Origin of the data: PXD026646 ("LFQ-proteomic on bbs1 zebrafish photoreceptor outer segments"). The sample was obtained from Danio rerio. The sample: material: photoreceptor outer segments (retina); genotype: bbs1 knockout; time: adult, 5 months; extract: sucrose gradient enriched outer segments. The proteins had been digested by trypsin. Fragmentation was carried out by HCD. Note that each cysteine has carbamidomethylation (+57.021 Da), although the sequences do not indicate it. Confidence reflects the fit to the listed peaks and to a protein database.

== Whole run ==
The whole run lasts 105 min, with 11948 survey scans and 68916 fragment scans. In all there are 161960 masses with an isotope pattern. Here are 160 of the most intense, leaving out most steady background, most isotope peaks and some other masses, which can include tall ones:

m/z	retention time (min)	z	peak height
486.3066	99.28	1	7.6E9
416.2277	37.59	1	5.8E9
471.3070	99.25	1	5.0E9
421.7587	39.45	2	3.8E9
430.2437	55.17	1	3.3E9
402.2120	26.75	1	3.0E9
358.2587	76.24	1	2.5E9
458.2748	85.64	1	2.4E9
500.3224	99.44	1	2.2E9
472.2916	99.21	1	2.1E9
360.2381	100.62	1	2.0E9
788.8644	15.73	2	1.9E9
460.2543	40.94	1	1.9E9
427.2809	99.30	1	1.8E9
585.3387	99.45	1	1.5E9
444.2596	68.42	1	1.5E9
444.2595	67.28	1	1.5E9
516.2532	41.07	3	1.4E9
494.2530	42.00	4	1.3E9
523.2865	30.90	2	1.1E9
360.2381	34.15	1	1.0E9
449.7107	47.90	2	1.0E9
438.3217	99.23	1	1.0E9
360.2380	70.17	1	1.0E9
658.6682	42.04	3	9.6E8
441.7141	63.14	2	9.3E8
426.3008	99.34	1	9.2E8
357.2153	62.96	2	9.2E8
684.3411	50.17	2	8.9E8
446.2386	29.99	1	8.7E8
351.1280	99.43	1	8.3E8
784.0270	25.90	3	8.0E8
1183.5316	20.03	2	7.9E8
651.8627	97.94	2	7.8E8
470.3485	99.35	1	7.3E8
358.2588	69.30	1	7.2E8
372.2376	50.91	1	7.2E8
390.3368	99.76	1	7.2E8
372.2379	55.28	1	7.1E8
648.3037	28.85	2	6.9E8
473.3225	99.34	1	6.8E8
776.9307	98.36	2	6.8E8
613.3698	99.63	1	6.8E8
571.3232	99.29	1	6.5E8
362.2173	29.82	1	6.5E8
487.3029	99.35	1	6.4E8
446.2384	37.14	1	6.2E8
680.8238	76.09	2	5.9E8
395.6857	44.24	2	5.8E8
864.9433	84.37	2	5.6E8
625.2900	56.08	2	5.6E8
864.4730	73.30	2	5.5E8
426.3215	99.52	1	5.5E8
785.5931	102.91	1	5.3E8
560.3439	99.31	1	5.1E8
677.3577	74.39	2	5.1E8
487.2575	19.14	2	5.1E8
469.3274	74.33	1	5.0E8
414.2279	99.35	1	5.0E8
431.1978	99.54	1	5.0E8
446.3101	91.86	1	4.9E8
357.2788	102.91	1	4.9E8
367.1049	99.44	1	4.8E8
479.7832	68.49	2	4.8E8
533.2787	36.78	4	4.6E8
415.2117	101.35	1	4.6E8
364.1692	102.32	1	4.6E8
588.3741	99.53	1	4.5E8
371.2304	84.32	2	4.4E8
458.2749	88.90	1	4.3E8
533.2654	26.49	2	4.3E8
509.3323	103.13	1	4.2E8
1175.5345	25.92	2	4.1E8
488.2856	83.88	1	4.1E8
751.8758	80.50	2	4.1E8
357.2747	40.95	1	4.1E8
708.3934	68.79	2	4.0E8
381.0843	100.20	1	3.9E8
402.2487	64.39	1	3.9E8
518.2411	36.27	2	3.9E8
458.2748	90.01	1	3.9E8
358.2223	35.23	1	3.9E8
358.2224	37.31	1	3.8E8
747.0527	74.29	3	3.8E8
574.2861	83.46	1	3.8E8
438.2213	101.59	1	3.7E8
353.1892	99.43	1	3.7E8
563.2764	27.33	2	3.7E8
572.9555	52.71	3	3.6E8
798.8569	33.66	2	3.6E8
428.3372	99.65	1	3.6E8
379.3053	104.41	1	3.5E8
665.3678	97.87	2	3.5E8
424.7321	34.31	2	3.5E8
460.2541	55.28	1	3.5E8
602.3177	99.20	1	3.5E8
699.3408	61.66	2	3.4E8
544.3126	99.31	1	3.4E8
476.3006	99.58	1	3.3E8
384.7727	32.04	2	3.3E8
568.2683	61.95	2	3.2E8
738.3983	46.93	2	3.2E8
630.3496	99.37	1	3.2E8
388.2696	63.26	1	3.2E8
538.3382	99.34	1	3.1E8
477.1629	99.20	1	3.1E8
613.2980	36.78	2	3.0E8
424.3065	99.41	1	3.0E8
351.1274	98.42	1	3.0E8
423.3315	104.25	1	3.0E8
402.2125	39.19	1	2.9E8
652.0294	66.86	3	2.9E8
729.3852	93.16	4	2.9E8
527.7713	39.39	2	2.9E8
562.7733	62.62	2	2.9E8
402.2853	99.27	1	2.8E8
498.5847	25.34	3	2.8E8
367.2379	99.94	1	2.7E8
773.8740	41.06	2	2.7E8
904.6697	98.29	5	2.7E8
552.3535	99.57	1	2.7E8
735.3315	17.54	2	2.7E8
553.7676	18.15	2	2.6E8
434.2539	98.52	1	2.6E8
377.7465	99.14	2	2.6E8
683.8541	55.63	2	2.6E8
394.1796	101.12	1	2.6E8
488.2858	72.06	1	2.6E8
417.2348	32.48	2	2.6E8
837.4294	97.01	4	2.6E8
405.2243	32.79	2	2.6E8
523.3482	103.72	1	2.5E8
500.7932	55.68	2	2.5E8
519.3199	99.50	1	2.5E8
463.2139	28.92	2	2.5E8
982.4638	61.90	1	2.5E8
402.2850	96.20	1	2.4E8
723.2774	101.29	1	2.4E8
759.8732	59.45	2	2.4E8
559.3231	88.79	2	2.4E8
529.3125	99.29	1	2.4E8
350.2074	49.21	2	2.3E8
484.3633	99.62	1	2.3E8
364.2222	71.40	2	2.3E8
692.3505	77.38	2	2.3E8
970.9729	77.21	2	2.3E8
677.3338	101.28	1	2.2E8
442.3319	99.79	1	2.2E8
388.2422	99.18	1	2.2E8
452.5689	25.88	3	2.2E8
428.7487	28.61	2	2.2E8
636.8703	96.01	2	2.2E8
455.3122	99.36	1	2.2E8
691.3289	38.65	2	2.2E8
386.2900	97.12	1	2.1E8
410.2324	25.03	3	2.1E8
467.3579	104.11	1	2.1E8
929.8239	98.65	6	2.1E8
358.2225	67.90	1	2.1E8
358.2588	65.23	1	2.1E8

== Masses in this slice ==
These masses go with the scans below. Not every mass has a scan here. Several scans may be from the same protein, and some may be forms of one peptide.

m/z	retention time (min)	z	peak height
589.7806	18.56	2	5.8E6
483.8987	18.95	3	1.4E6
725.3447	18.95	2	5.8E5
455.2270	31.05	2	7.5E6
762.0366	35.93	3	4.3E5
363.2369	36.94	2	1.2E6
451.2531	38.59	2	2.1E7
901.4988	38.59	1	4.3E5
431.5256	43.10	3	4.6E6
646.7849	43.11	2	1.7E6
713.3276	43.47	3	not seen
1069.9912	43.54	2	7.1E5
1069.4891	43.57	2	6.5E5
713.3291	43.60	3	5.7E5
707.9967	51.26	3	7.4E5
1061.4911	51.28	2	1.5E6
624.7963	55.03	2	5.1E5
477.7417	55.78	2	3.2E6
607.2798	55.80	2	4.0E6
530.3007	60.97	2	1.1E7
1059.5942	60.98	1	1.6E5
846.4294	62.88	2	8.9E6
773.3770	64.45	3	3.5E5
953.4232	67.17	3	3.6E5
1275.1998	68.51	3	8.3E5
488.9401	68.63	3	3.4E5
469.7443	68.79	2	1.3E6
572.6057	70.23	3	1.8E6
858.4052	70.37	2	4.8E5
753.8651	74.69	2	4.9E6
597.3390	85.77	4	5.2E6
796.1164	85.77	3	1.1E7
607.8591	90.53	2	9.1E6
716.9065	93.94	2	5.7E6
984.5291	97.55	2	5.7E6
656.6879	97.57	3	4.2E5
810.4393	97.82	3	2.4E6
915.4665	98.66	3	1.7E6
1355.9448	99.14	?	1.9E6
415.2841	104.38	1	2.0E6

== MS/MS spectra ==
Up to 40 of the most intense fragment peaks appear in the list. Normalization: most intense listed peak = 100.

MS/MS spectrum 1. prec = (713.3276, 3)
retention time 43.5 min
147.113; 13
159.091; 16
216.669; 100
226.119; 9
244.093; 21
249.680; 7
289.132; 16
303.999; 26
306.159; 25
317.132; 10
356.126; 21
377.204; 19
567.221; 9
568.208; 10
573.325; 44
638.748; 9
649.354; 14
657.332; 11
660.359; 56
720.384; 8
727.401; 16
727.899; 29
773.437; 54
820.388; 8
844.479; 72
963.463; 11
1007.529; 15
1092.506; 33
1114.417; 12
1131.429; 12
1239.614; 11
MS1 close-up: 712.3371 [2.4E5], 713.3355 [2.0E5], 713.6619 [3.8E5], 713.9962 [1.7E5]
Assignments: 147.113 y(1); 377.204 y(3); 573.325 y(5); 660.359 y(6); 773.437 y(7); 844.479 y(8); 226.119 b(2); 1131.429 b(11); 356.126 b(3)-NH3; 1114.417 b(11)-NH3; 244.093 internal GDA
Top hit: QPM[+15.9949]TEGDAGNNYAISPVTEK
Match confidence: 90%
Other candidates: none close

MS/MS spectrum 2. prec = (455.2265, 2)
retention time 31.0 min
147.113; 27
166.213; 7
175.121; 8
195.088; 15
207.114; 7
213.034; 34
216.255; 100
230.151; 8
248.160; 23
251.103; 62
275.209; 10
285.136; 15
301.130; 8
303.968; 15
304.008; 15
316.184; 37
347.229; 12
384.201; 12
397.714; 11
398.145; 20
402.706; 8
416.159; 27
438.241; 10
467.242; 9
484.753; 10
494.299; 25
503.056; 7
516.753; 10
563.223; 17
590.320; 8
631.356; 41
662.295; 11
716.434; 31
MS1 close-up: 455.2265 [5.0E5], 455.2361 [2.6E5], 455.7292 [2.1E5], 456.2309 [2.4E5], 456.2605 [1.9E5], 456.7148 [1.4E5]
Assignments: 147.113 y(1); 248.160 y(2); 347.229 y(3); 494.299 y(4); 631.356 y(5); 316.184 y(5)²⁺; 397.714 y(6)²⁺; 416.159 b(3); 563.223 b(4); 662.295 b(5); 230.151 y(2)-H2O; 398.145 b(3)-H2O; 251.103 a(2); 285.136 internal HF; 301.130 internal YH; 384.201 internal HFV
Top hit: DYHFVTK
Match confidence: 99%
Other candidates: none close

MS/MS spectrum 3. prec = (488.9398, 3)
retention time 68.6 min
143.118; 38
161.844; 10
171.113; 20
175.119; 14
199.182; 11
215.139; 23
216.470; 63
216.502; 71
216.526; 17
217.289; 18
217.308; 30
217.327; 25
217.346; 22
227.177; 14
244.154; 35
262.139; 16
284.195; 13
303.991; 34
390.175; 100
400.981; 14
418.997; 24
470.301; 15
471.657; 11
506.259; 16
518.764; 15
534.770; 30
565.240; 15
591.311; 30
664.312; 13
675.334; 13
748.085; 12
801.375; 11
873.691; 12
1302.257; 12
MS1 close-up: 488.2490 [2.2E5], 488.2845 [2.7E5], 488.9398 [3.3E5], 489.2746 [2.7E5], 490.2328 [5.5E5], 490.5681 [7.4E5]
Assignments: 262.139 y(2); 565.240 y(5); 664.312 y(6); 801.375 y(7); 506.259 y(9)²⁺; 534.770 y(10)²⁺; 591.311 y(11)²⁺; 171.113 b(2); 284.195 b(3); 143.118 a(2)
Top hit: GLIIGPIHVSSEDK
Match confidence: 99%
Other candidates: none close

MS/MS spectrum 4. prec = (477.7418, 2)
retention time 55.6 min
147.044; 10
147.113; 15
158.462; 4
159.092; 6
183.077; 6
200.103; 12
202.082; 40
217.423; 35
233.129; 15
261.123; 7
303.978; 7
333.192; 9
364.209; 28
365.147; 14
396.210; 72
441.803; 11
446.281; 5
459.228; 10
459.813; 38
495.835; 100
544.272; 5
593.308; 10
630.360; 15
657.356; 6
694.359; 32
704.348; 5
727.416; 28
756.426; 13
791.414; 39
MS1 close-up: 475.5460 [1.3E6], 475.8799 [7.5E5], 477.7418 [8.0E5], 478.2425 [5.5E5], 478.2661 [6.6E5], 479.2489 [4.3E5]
Assignments: 147.113 y(1); 333.192 y(2); 446.281 y(3); 593.308 y(4); 694.359 y(5); 791.414 y(6); 396.210 y(6)²⁺; 261.123 b(2); 630.360 y(5)-CH4SO; 727.416 y(6)-CH4SO; 364.209 y(6)-CH4SO²⁺; 233.129 a(2); 459.228 internal PTM[+15.9949]L; 159.092 Imm-W
Top hit: YPTM[+15.9949]LWK
Match confidence: 99%
Other candidates: none close

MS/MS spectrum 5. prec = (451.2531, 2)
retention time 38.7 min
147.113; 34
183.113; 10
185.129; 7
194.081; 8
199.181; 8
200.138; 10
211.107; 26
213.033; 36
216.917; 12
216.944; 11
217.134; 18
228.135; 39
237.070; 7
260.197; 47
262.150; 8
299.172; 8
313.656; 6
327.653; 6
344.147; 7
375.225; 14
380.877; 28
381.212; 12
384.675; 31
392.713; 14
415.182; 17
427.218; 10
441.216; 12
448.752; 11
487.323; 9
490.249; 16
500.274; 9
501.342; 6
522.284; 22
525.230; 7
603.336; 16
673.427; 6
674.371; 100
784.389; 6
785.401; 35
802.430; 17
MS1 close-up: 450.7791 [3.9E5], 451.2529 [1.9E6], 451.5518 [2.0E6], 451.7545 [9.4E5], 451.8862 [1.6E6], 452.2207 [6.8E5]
Assignments: 147.113 y(1); 260.197 y(2); 375.225 y(3); 490.249 y(4); 603.336 y(5); 674.371 y(6); 802.430 y(7); 228.135 b(2); 299.172 b(3); 785.401 y(7)-NH3; 392.713 y(7)-H2O²⁺; 211.107 b(2)-NH3; 200.138 a(2); 185.129 internal AL; 344.147 internal LDD; 415.182 internal ALDD
Top hit: VQALDDLK
Match confidence: 99%
Other candidates: none close

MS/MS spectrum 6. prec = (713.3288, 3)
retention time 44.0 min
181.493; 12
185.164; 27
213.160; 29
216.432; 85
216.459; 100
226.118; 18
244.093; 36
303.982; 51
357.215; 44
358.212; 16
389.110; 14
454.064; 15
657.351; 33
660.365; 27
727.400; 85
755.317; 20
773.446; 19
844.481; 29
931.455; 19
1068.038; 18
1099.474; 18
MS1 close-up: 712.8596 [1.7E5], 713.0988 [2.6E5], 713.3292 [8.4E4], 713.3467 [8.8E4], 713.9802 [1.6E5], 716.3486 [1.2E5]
Same precursor as scan 1. Shared peaks include scan 1's b(2), y(6), y(7) and y(8).
Assignments: 660.365 y(6); 773.446 y(7); 844.481 y(8); 226.118 b(2)
Top hit: QPM[+15.9949]TEGDAGNNYAISPVTEK
Match confidence: 60%
Other candidates: none close

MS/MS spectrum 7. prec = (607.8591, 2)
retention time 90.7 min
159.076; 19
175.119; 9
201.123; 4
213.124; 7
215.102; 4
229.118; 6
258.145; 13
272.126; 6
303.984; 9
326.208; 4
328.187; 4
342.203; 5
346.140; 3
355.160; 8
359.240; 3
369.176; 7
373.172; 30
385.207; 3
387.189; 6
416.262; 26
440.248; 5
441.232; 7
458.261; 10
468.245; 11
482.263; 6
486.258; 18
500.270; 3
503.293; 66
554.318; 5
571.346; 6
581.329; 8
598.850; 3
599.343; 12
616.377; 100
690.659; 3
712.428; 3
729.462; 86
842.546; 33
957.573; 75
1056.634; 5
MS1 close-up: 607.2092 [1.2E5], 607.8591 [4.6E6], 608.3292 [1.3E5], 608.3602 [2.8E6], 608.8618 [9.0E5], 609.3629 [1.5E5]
Assignments: 175.119 y(1); 359.240 y(3); 416.262 y(4); 503.293 y(5); 616.377 y(6); 729.462 y(7); 842.546 y(8); 957.573 y(9); 1056.634 y(10); 159.076 b(2); 258.145 b(3); 373.172 b(4); 486.258 b(5); 599.343 b(6); 712.428 b(7); 355.160 b(4)-H2O; 468.245 b(5)-H2O; 581.329 b(6)-H2O; 458.261 a(5); 571.346 a(6); 598.850 p-H2O²⁺; 201.123 internal LS; 215.102 internal VD; 229.118 internal DL; 272.126 internal GVD; 328.187 internal VDL; 342.203 internal DLL; 385.207 internal GVDL
Top hit: TGVDLLLSGALR
Match confidence: 99%
Other candidates: none close

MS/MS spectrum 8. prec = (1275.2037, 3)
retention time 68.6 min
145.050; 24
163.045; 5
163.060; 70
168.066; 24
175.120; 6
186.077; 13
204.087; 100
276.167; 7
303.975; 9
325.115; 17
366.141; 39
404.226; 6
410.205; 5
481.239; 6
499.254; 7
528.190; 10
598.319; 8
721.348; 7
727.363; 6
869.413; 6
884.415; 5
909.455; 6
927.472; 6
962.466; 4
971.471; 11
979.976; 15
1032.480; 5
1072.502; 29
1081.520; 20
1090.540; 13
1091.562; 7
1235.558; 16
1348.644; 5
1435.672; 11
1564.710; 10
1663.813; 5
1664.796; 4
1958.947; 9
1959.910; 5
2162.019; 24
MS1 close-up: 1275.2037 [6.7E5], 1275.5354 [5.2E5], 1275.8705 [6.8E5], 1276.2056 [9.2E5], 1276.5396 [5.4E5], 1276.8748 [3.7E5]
Assignments: 175.120 y(1); 276.167 y(2); 404.226 y(3); 869.413 y(7); 1032.480 y(8); 499.254 b(5); 598.319 b(6); 727.363 b(7); 927.472 b(9); 1090.540 b(10); 410.205 b(4)-H2O; 481.239 b(5)-H2O; 909.455 b(9)-H2O; 168.066 HexNAc-2H2O; 186.077 HexNAc-H2O; 204.087 HexNAc; 366.141 HexHexNAc; 528.190 Hex2HexNAc; 721.348 Y1³⁺; 979.976 Y0²⁺; 1081.520 Y1²⁺; 1958.947 Y0; 2162.019 Y1
Top hit: EVAQAVESLYSTYN[+1864.6342]QTR
Match confidence: 90%
Other candidates: none close

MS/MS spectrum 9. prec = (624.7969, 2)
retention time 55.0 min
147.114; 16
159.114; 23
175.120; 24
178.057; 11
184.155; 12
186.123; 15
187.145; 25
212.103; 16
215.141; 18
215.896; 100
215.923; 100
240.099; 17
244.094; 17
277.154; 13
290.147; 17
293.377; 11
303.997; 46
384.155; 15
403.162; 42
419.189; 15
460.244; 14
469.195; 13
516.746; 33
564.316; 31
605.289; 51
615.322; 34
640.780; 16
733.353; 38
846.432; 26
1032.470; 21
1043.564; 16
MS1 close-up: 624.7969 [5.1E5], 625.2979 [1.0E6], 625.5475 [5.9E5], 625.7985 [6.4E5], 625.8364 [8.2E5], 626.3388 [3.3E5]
Assignments: 175.120 y(1); 290.147 y(2); 419.189 y(3); 605.289 y(5); 733.353 y(6); 846.432 y(7); 240.099 b(2); 403.162 b(3); 212.103 a(2)
Top hit: [-17.0265]-QQYLQSVEDR
Match confidence: 99%
Other candidates: none close

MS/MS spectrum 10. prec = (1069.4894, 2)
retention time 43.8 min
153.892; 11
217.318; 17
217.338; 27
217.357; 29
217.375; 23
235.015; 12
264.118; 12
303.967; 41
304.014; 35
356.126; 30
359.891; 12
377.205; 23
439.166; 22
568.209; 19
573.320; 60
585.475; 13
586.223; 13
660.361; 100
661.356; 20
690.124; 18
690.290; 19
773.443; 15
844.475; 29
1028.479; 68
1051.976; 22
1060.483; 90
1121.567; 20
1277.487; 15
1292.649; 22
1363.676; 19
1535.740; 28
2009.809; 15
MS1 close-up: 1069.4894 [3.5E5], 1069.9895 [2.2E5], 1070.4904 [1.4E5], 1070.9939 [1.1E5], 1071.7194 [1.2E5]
Same neutral mass as scan 1, at another charge and at about the same time. Shared peaks include that scan's y(3), y(5), y(6), y(7) and y(8).
Assignments: 377.205 y(3); 573.320 y(5); 660.361 y(6); 773.443 y(7); 844.475 y(8); 1121.567 y(10); 1292.649 y(12); 1363.676 y(13); 1535.740 y(15); 356.126 b(3)-NH3; 586.223 b(5)-NH3; 1277.487 b(12)-NH3; 1060.483 p-H2O²⁺
Top hit: QPM[+15.9949]TEGDAGNNYAISPVTEK
Match confidence: 90%
Other candidates: none close

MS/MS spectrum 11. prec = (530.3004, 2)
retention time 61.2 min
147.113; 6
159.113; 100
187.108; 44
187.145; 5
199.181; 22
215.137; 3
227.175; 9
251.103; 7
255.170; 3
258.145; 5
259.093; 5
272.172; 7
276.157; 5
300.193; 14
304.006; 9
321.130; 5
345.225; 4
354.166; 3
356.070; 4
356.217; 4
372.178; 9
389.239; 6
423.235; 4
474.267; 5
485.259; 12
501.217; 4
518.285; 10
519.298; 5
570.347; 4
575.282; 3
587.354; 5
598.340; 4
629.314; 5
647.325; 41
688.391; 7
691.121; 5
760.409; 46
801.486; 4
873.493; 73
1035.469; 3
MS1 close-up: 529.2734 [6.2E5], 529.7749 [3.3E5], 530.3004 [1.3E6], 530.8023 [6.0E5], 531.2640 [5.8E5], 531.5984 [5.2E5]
Assignments: 147.113 y(1); 276.157 y(2); 389.239 y(3); 518.285 y(4); 647.325 y(5); 760.409 y(6); 873.493 y(7); 187.108 b(2); 300.193 b(3); 258.145 y(2)-H2O; 629.314 y(5)-H2O; 159.113 a(2); 199.181 internal LI-CO; 227.175 internal LI; 259.093 internal EE; 354.166 internal IEE-H2O; 356.217 internal LIE; 372.178 internal IEE; 485.259 internal LIEE; 501.217 internal EEIE
Top hit: SVLIEEIEK
Match confidence: 99%
Other candidates: none close

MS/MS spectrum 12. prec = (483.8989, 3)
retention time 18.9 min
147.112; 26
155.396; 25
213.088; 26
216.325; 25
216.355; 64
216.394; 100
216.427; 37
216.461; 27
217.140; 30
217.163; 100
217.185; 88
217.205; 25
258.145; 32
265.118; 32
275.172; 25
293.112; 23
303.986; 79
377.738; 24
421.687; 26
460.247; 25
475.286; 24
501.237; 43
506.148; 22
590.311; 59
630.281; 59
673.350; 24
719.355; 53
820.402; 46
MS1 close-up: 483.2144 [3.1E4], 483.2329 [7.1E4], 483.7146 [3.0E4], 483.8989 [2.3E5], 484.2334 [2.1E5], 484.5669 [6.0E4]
Assignments: 147.112 y(1); 275.172 y(2); 475.286 y(4); 590.311 y(5); 719.355 y(6); 820.402 y(7); 501.237 b(4); 630.281 b(5); 258.145 y(2)-NH3; 421.687 b(7)-H2O²⁺
Top hit: DRQTETEDSLQK
Match confidence: 99%
Other candidates: none close

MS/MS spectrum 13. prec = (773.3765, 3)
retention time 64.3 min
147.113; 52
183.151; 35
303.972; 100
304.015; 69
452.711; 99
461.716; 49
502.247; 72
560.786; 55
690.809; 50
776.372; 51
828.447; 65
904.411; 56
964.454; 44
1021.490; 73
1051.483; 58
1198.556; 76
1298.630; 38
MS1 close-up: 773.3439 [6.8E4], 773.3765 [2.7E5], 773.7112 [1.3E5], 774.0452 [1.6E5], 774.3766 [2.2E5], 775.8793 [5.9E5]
Assignments: 147.113 y(1); 776.372 y(7); 964.454 y(9); 1051.483 y(10); 1198.556 y(11); 461.716 b(9)²⁺; 1021.490 b(10); 560.786 b(11)²⁺; 904.411 b(9)-H2O; 452.711 b(9)-H2O²⁺; 502.247 b(10)-H2O²⁺
Top hit: HADIPESATVVFSTSGETEVNK
Match confidence: 90%
Other candidates: none close

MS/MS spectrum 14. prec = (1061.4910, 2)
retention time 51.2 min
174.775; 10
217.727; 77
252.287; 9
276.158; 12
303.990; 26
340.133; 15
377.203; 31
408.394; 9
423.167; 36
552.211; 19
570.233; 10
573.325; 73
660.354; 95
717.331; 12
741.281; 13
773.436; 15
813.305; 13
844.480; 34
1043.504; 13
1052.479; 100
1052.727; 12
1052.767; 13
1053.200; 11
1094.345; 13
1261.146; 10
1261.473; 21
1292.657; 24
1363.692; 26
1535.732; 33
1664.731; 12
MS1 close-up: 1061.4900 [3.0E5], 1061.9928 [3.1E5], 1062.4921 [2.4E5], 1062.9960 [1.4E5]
Compared with scan 1, the neutral mass is about 15.99 Da lighter. Recurring here: scan 1's y(3), y(5), y(6), y(7) and y(8).
Assignments: 276.158 y(2); 377.203 y(3); 573.325 y(5); 660.354 y(6); 773.436 y(7); 844.480 y(8); 1292.657 y(12); 1363.692 y(13); 1535.732 y(15); 340.133 b(3)-NH3; 570.233 b(5)-NH3; 741.281 b(7)-H2O; 813.305 b(8)-NH3; 1261.473 b(12)-NH3; 1052.479 p-H2O²⁺
Top hit: QPMTEGDAGNNYAISPVTEK
Match confidence: 90%
Other candidates: none close

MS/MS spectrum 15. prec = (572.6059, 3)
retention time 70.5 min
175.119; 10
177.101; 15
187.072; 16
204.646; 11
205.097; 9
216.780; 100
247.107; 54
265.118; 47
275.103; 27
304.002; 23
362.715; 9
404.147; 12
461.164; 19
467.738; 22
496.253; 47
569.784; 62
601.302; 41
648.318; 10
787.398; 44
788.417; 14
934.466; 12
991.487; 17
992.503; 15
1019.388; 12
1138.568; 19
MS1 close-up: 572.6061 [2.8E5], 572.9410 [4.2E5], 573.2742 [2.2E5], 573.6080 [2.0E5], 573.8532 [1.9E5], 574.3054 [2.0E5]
Assignments: 175.119 y(1); 601.302 y(5); 787.398 y(7); 934.466 y(8); 467.738 y(8)²⁺; 991.487 y(9); 496.253 y(9)²⁺; 1138.568 y(10); 569.784 y(10)²⁺; 275.103 b(2)-H2O; 404.147 b(3)-H2O; 461.164 b(4)-H2O; 265.118 a(2); 177.101 internal FG-CO; 187.072 internal EG; 205.097 internal FG
Top hit: EYEGVFGFSVSHTTR
Match confidence: 90%
Other candidates: none close

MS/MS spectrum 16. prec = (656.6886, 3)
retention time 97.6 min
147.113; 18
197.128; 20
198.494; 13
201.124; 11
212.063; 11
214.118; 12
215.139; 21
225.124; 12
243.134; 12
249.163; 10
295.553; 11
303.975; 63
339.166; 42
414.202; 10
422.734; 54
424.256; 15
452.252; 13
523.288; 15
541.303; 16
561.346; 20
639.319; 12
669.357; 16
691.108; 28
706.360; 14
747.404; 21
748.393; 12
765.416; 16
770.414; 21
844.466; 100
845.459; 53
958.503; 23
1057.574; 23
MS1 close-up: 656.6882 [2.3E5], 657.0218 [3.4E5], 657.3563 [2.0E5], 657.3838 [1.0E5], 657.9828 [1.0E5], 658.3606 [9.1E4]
Assignments: 147.113 y(1); 561.346 y(5); 747.404 y(7); 844.466 y(8); 422.734 y(8)²⁺; 958.503 y(9); 1057.574 y(10); 243.134 b(2); 541.303 b(5); 669.357 b(6); 225.124 b(2)-H2O; 339.166 b(3)-H2O; 452.252 b(4)-H2O; 523.288 b(5)-H2O; 765.416 b(7)-NH3; 215.139 a(2); 214.118 internal VN
Top hit: ELNLAQLEVNPGEGIMLK
Match confidence: 99%
Other candidates: none close

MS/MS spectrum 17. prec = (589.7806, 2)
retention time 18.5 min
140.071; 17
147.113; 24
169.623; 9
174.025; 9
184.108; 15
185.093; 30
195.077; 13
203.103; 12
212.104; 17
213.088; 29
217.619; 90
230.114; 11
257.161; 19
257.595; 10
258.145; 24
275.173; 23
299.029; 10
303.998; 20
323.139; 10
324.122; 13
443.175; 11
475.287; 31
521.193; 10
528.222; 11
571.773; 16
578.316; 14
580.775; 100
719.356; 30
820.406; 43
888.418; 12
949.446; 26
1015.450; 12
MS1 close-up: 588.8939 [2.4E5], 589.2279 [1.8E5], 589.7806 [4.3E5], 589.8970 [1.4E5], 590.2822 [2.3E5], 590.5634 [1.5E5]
Against scan 12, the neutral mass is about 271.13 Da lighter. Shared peaks include scan 12's y(1), y(2), y(4), y(6) and y(7). Shifted by that mass: scan 12's b(4) to 230.114 (b(2) here).
Assignments: 147.113 y(1); 275.173 y(2); 475.287 y(4); 719.356 y(6); 820.406 y(7); 949.446 y(8); 230.114 b(2); 257.161 y(2)-H2O; 258.145 y(2)-NH3; 212.104 b(2)-H2O; 213.088 b(2)-NH3; 443.175 b(4)-NH3; 580.775 p-H2O²⁺
Top hit: QTETEDSLQK
Match confidence: 99%
Other candidates: none close

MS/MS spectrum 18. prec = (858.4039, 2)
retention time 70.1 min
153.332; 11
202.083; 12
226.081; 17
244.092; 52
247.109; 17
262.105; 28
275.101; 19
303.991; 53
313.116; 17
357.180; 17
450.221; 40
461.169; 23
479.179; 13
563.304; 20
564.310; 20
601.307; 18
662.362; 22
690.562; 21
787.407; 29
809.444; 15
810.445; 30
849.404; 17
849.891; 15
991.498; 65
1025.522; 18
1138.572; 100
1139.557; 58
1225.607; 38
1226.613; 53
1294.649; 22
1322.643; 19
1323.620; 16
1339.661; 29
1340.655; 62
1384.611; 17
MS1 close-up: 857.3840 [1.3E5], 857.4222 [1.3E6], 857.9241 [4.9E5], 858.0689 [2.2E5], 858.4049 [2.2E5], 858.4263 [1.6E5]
The same neutral mass as scan 15, in a different charge state and at about the same time. The peaks in common include that scan's y(5), y(7), y(9) and y(10).
Assignments: 601.307 y(5); 787.407 y(7); 991.498 y(9); 1138.572 y(10); 1294.649 y(12); 479.179 b(4); 275.101 b(2)-H2O; 461.169 b(4)-H2O; 849.404 p-H2O²⁺; 849.891 p-NH3²⁺
Top hit: EYEGVFGFSVSHTTR
Match confidence: 90%
Other candidates: none close

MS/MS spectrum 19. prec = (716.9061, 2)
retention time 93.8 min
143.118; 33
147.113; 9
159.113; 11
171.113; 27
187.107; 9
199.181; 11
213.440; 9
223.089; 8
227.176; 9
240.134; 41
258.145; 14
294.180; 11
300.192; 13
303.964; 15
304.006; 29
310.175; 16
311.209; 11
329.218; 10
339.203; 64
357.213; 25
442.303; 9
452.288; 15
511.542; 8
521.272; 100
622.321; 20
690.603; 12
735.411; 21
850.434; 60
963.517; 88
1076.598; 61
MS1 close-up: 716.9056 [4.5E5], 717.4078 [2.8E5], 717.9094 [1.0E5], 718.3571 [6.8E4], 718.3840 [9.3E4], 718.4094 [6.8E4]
Assignments: 147.113 y(1); 310.175 y(2); 521.272 y(4); 622.321 y(5); 735.411 y(6); 850.434 y(7); 963.517 y(8); 1076.598 y(9); 171.113 b(2); 258.145 b(3); 357.213 b(4); 240.134 b(3)-H2O; 339.203 b(4)-H2O; 452.288 b(5)-H2O; 143.118 a(2); 329.218 a(4); 159.113 internal SV-CO; 187.107 internal SV; 199.181 internal IL-CO; 227.176 internal IL; 300.192 internal ISV
Top hit: GISVILDLTPNYK
Match confidence: 99%
Other candidates: none close

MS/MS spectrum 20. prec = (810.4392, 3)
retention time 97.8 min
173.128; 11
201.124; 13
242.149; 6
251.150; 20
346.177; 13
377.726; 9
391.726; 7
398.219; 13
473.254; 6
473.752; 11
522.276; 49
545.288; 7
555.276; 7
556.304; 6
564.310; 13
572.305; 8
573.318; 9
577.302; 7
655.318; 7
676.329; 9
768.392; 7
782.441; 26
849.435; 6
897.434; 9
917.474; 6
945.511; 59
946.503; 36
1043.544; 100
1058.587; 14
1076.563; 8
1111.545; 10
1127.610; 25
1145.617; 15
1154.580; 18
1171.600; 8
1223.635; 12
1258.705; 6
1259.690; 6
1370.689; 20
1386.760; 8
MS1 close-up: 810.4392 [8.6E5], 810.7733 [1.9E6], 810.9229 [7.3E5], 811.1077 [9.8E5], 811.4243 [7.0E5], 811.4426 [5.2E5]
Assignments: 849.435 y(7); 946.503 y(8); 473.752 y(8)²⁺; 1043.544 y(9); 522.276 y(9)²⁺; 1171.600 y(10); 572.305 b(5); 782.441 b(7); 391.726 b(7)²⁺; 945.511 b(8); 473.254 b(8)²⁺; 1058.587 b(9); 1145.617 b(10); 573.318 b(10)²⁺; 1258.705 b(11); 1386.760 b(12); 1154.580 y(10)-NH3; 577.302 y(10)-H2O²⁺; 555.276 b(5)-NH3; 1127.610 b(10)-H2O; 564.310 b(10)-H2O²⁺; 173.128 internal IS-CO; 201.124 internal IS; 242.149 internal IQ
Top hit: KTDLNPIYISIQPPSMEILEK
Match confidence: 90%
Other candidates: none close

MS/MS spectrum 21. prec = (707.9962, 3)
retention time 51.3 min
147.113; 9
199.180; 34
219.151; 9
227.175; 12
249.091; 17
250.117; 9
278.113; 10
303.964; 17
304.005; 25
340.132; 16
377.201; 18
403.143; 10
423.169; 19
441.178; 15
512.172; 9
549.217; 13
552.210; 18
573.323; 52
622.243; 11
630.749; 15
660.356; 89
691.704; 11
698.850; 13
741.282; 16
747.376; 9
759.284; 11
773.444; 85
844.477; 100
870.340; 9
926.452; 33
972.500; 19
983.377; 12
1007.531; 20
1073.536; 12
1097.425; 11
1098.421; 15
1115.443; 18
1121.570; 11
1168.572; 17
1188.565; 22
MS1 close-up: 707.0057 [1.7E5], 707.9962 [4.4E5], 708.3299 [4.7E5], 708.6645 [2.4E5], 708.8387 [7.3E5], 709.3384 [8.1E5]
Same neutral mass as scan 14, at another charge and at about the same time. Recurring here: that scan's y(3), y(5), y(6), y(7) and y(8).
Assignments: 147.113 y(1); 377.201 y(3); 573.323 y(5); 660.356 y(6); 773.444 y(7); 844.477 y(8); 1007.531 y(9); 1121.570 y(10); 759.284 b(7); 1115.443 b(11); 340.132 b(3)-NH3; 441.178 b(4)-NH3; 741.282 b(7)-H2O; 870.340 b(9)-NH3; 983.377 b(10)-H2O; 1097.425 b(11)-H2O; 1098.421 b(11)-NH3; 250.117 internal NY-CO; 278.113 internal NY; 403.143 internal TEGD
Top hit: QPMTEGDAGNNYAISPVTEK
Match confidence: 90%
Other candidates: none close

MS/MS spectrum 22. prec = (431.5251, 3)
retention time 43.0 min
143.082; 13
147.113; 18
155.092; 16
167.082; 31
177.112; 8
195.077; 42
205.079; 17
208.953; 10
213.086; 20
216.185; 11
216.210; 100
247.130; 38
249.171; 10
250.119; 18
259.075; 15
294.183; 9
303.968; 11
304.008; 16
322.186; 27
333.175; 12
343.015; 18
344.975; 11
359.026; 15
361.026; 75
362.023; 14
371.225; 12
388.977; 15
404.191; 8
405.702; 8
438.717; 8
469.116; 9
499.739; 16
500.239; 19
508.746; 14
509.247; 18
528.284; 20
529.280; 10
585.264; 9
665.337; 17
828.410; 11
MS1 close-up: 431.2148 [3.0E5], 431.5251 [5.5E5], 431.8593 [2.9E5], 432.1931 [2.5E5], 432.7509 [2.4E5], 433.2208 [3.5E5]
Assignments: 147.113 y(1); 294.183 y(2); 528.284 y(4); 665.337 y(5); 333.175 y(5)²⁺; 828.410 y(6); 508.746 y(8)²⁺; 405.702 y(6)-H2O²⁺; 499.739 y(8)-H2O²⁺; 500.239 y(8)-NH3²⁺; 213.086 b(2)-CH4SO; 259.075 b(2)-H2O; 509.247 y(8)²⁺ isotope
Top hit: EM[+15.9949]STYHSFFK
Match confidence: 99%
Other candidates: none close

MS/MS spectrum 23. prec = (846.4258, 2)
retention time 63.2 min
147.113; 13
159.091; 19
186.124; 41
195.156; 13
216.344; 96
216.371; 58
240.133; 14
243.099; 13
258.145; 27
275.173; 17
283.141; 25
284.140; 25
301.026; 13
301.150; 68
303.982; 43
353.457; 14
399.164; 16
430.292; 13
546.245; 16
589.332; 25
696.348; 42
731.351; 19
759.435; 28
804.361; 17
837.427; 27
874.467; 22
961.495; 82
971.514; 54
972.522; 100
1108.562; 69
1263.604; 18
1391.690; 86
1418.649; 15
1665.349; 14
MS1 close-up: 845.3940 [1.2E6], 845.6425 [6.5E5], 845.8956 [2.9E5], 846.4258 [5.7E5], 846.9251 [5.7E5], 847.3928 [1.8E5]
Assignments: 147.113 y(1); 275.173 y(2); 589.332 y(5); 759.435 y(7); 874.467 y(8); 961.495 y(9); 1108.562 y(10); 1391.690 y(12); 696.348 y(12)²⁺; 186.124 b(2); 301.150 b(3); 731.351 b(6); 258.145 y(2)-NH3; 283.141 b(3)-H2O; 837.427 p-H2O²⁺; 284.140 internal PW; 399.164 internal DPW; 159.091 Imm-W
Top hit: GKDPWFSDAVNTVQK
Match confidence: 99%
Other candidates: none close

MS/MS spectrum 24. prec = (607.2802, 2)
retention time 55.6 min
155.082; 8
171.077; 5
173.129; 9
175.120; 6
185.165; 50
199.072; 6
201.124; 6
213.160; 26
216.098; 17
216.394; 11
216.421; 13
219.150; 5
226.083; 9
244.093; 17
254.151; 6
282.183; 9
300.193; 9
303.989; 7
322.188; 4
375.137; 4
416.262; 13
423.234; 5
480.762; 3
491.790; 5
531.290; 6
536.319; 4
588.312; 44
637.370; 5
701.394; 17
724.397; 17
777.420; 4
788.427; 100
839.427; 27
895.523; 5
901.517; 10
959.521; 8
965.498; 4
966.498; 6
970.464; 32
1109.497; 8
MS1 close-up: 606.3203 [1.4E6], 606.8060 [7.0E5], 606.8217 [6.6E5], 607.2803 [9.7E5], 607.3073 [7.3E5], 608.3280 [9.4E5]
Assignments: 175.120 y(1); 322.188 y(2); 423.234 y(3); 536.319 y(4); 637.370 y(5); 724.397 y(6); 839.427 y(7); 970.464 y(8); 244.093 b(2); 375.137 b(3); 226.083 b(2)-H2O; 216.098 a(2)
Top hit: NEMDSTLTFR
Match confidence: 99%
Other candidates: none close

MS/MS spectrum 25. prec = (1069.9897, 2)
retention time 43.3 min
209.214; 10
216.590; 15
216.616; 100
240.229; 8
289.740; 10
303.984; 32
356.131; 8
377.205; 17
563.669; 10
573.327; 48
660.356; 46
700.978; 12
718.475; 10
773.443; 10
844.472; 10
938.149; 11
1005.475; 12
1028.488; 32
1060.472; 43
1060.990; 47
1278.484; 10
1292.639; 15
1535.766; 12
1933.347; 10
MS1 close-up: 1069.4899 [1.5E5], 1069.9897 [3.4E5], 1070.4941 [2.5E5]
Assignments: 377.205 y(3); 573.327 y(5); 660.356 y(6); 773.443 y(7); 844.472 y(8); 1292.639 y(12); 1005.475 y(19)²⁺; 356.131 b(3)-NH3; 1060.472 p-H2O²⁺; 1060.990 p-NH3²⁺
Top hit: QPM[+15.9949]TEGDAGNNYAISPVTEK picked at isotope +1
Match confidence: 90%
Other candidates: none close

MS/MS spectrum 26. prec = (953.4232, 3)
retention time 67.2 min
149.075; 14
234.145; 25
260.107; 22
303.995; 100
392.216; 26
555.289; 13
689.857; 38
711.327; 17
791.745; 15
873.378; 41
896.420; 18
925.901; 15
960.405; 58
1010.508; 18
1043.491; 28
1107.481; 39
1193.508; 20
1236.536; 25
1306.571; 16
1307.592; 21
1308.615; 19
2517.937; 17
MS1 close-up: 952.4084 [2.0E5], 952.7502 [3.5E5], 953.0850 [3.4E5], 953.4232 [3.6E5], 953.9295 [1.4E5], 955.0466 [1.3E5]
Assignments: 234.145 y(2); 392.216 y(4); 873.378 y(8); 960.405 y(9); 1107.481 y(10); 1236.536 y(11); 260.107 b(2); 1193.508 b(10)
Top hit: MQEGIDKDEFIENAEFSGNM[+15.9949]YGTSK picked at isotope +2
Match confidence: 90%
Other candidates: none close

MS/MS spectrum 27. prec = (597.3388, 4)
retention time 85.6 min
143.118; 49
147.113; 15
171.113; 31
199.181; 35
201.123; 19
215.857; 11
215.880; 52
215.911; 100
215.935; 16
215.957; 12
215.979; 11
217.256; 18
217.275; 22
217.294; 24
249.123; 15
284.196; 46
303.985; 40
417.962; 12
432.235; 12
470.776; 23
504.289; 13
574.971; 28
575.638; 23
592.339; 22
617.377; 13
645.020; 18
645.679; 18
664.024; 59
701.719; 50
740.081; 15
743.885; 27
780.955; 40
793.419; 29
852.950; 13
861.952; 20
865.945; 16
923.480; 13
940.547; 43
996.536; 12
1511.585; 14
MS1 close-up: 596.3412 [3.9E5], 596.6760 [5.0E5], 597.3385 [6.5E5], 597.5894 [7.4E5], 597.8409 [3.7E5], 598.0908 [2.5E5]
Assignments: 147.113 y(1); 940.547 y(8); 470.776 y(8)²⁺; 592.339 y(10)²⁺; 743.885 y(13)²⁺; 793.419 y(14)²⁺; 861.952 y(15)²⁺; 574.971 y(15)³⁺; 645.020 y(17)³⁺; 664.024 y(18)³⁺; 701.719 y(19)³⁺; 171.113 b(2); 284.196 b(3); 852.950 y(15)-H2O²⁺; 143.118 a(2)
Top hit: GLIIGPIHVSSEDKPNELNLIK
Match confidence: 90%
Other candidates: none close

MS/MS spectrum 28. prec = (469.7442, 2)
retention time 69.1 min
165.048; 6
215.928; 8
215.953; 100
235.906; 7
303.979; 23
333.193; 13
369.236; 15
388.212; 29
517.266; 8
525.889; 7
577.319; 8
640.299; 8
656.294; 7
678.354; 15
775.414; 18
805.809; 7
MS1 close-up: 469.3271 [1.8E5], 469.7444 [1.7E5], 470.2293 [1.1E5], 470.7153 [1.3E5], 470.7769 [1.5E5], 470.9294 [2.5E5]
Against scan 4, the neutral mass is about 16.00 Da lighter. Shared peaks include that scan's y(2). Shifted by that mass, divided by the ion's charge: that scan's y(4) to 577.319, y(5) to 678.354, y(6) to 775.414, y(6)²⁺ to 388.212.
Assignments: 333.193 y(2); 577.319 y(4); 678.354 y(5); 775.414 y(6); 388.212 y(6)²⁺
Top hit: YPTMLWK
Match confidence: 99%
Other candidates: none close

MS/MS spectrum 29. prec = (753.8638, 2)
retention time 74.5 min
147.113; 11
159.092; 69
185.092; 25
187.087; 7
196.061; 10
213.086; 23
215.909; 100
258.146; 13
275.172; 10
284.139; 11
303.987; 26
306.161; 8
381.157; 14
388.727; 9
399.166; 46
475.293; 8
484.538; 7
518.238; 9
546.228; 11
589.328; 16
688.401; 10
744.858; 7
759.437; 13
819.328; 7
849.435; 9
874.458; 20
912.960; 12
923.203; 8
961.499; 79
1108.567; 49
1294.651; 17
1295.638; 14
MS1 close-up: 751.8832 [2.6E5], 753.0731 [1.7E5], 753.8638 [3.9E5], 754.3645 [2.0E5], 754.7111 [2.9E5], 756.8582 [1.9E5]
Against scan 23, this peptide measures about 185.12 Da lighter. The peaks in common include that scan's y(1), y(2), y(5), y(7), y(8), y(9) and y(10). Moved by the same mass: scan 23's b(6) to 546.228 (b(4) here).
Assignments: 147.113 y(1); 275.172 y(2); 475.293 y(4); 589.328 y(5); 688.401 y(6); 759.437 y(7); 874.458 y(8); 961.499 y(9); 1108.567 y(10); 1294.651 y(11); 213.086 b(2); 399.166 b(3); 546.228 b(4); 819.328 b(7); 258.146 y(2)-NH3; 381.157 b(3)-H2O; 185.092 a(2); 518.238 a(4); 744.858 p-H2O²⁺; 284.139 internal PW; 159.092 Imm-W
Top hit: DPWFSDAVNTVQK
Match confidence: 99%
Other candidates: none close

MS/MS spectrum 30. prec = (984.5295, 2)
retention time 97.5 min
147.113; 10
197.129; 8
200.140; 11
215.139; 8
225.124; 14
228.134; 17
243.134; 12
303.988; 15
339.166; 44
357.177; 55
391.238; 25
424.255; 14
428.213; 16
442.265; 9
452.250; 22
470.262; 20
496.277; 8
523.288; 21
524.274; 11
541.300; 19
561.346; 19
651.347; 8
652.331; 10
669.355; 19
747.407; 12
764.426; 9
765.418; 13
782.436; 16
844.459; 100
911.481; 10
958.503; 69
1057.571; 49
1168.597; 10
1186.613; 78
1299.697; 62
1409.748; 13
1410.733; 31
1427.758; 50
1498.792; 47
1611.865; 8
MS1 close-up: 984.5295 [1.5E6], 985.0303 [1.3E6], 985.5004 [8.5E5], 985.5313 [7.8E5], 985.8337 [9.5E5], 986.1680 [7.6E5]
The same neutral mass as scan 16, at another charge and at about the same time. The peaks in common include scan 16's b(5), b(6), y(1), y(5), y(7), y(8), y(9) and y(10).
Assignments: 147.113 y(1); 391.238 y(3); 561.346 y(5); 747.407 y(7); 844.459 y(8); 958.503 y(9); 1057.571 y(10); 1186.613 y(11); 1299.697 y(12); 1427.758 y(13); 1498.792 y(14); 1611.865 y(15); 243.134 b(2); 357.177 b(3); 470.262 b(4); 541.300 b(5); 669.355 b(6); 782.436 b(7); 911.481 b(8); 1168.597 y(11)-H2O; 1409.748 y(13)-H2O; 1410.733 y(13)-NH3; 225.124 b(2)-H2O; 339.166 b(3)-H2O; 452.250 b(4)-H2O; 523.288 b(5)-H2O; 524.274 b(5)-NH3; 651.347 b(6)-H2O; 652.331 b(6)-NH3; 764.426 b(7)-H2O; 765.418 b(7)-NH3; 215.139 a(2); 442.265 a(4); 200.140 internal LN-CO; 228.134 internal LN
Top hit: ELNLAQLEVNPGEGIMLK
Match confidence: 99%
Other candidates: none close

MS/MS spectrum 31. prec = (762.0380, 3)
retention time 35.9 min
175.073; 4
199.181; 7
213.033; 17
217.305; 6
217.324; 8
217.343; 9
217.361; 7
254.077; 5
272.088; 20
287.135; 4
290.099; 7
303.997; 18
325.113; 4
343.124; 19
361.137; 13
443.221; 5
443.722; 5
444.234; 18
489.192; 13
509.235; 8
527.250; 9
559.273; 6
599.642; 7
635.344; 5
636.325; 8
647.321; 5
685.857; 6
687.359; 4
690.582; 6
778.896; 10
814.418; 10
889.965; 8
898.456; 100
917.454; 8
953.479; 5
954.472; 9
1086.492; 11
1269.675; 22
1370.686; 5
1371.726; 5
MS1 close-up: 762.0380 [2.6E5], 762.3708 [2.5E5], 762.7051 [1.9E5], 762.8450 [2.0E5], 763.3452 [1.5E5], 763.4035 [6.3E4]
Assignments: 559.273 y(5); 687.359 y(6); 917.454 y(8); 1269.675 y(12); 635.344 y(12)²⁺; 685.857 y(13)²⁺; 778.896 y(15)²⁺; 814.418 y(16)²⁺; 898.456 y(18)²⁺; 290.099 b(3); 361.137 b(4); 489.192 b(5); 953.479 y(19)-H2O²⁺; 272.088 b(3)-H2O; 343.124 b(4)-H2O; 175.073 a(2); 287.135 internal SAQ; 527.250 internal PAAGET
Top hit: DSSAQPAAGETPAAITEKPEGEK
Match confidence: 90%
Other candidates: none close

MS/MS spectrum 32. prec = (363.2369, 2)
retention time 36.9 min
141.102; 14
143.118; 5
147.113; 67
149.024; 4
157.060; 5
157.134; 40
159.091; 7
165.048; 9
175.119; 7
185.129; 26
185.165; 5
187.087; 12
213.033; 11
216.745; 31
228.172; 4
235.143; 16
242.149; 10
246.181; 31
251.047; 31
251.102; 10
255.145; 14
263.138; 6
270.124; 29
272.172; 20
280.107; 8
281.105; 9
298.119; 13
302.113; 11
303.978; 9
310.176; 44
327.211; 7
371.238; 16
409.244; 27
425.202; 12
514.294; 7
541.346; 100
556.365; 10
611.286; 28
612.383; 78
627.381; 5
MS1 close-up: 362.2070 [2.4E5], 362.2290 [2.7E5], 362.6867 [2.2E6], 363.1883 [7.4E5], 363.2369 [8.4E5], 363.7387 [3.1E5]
Assignments: 175.119 y(1); 272.172 y(2); 371.238 y(3); 541.346 y(5); 612.383 y(6); 185.129 b(2); 242.149 b(3); 255.145 y(2)-NH3; 157.134 a(2)
Top hit: IAGIVPR
Match confidence: 95%
Other candidates: none close

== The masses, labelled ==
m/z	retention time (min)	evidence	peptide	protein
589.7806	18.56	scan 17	QTETEDSLQK	guk1b
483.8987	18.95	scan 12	DRQTETEDSLQK	guk1b
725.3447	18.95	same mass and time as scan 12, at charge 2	DRQTETEDSLQK	guk1b
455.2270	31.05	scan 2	DYHFVTK	guk1b
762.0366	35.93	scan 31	DSSAQPAAGETPAAITEKPEGEK	clptm1
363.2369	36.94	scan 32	IAGIVPR	clptm1
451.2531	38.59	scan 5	VQALDDLK	slc3a2b
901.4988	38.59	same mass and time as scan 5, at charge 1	VQALDDLK	slc3a2b
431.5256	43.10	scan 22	EM[+15.9949]STYHSFFK	slc3a2b
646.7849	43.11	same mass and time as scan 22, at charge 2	EM[+15.9949]STYHSFFK	slc3a2b
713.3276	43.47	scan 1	QPM[+15.9949]TEGDAGNNYAISPVTEK	slc3a2b
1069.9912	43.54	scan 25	QPM[+15.9949]TEGDAGNNYAISPVTEK picked at isotope +1	slc3a2b
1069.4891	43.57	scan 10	QPM[+15.9949]TEGDAGNNYAISPVTEK	slc3a2b
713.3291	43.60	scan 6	QPM[+15.9949]TEGDAGNNYAISPVTEK (uncertain)	slc3a2b, if the peptide is right
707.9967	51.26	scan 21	QPMTEGDAGNNYAISPVTEK	slc3a2b
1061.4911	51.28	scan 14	QPMTEGDAGNNYAISPVTEK	slc3a2b
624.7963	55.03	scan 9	[-17.0265]-QQYLQSVEDR	sdhb
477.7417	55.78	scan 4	YPTM[+15.9949]LWK	slc3a2b
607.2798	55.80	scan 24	NEMDSTLTFR	sdhb
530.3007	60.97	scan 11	SVLIEEIEK	guk1b
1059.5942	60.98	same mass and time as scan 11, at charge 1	SVLIEEIEK	guk1b
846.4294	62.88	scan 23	GKDPWFSDAVNTVQK	slc3a2b
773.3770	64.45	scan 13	HADIPESATVVFSTSGETEVNK	slc3a2b
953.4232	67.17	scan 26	MQEGIDKDEFIENAEFSGNM[+15.9949]YGTSK picked at isotope +2	guk1b
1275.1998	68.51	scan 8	EVAQAVESLYSTYN[+1864.6342]QTR	slc3a2b
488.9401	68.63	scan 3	GLIIGPIHVSSEDK	slc3a2b
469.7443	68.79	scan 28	YPTMLWK	slc3a2b
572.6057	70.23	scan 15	EYEGVFGFSVSHTTR	guk1b
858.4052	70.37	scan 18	EYEGVFGFSVSHTTR	guk1b
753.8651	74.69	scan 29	DPWFSDAVNTVQK	slc3a2b
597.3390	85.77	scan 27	GLIIGPIHVSSEDKPNELNLIK	slc3a2b
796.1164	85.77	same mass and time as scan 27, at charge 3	GLIIGPIHVSSEDKPNELNLIK	slc3a2b
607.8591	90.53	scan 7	TGVDLLLSGALR	slc3a2b
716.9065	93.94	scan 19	GISVILDLTPNYK	slc3a2b
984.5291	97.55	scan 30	ELNLAQLEVNPGEGIMLK	slc3a2b
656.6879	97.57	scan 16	ELNLAQLEVNPGEGIMLK	slc3a2b
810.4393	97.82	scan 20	KTDLNPIYISIQPPSMEILEK	guk1b
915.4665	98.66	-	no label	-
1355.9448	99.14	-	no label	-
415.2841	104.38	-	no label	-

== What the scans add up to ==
- Scans 1, 3, 4, 5, 7, 8, 10, 13, 14, 16, 19, 21, 22, 23, 25, 27, 28, 29 and 30: 13 peptides of Solute carrier family 3 member 2b isoform X1 (slc3a2b, A0ACD6B586). These scans cover residues 22-41, 141-148, 151-172, 194-221, 293-304, 310-326, 379-385, 394-403 and 460-499 of its 504 residues. Scan 6 may belong here too.
- Scans 2, 11, 12, 15, 17, 18, 20 and 26: 7 peptides of Guanylate kinase (guk1b, A0AB32U008). These scans cover residues 27-41, 78-84, 87-111, 138-158, 162-173 and 209-217 of its 223 residues.
- Scans 9 and 24: 2 peptides of Succinate dehydrogenase [ubiquinone] iron-sulfur subunit, mitochondrial (sdhb, A5PL98). These scans cover residues 80-89 and 167-176 of its 280 residues.
- Scans 31 and 32: 2 peptides of Putative lipid scramblase CLPTM1 (clptm1, Q6DEL2). These scans cover residues 446-452 and 606-628 of its 631 residues.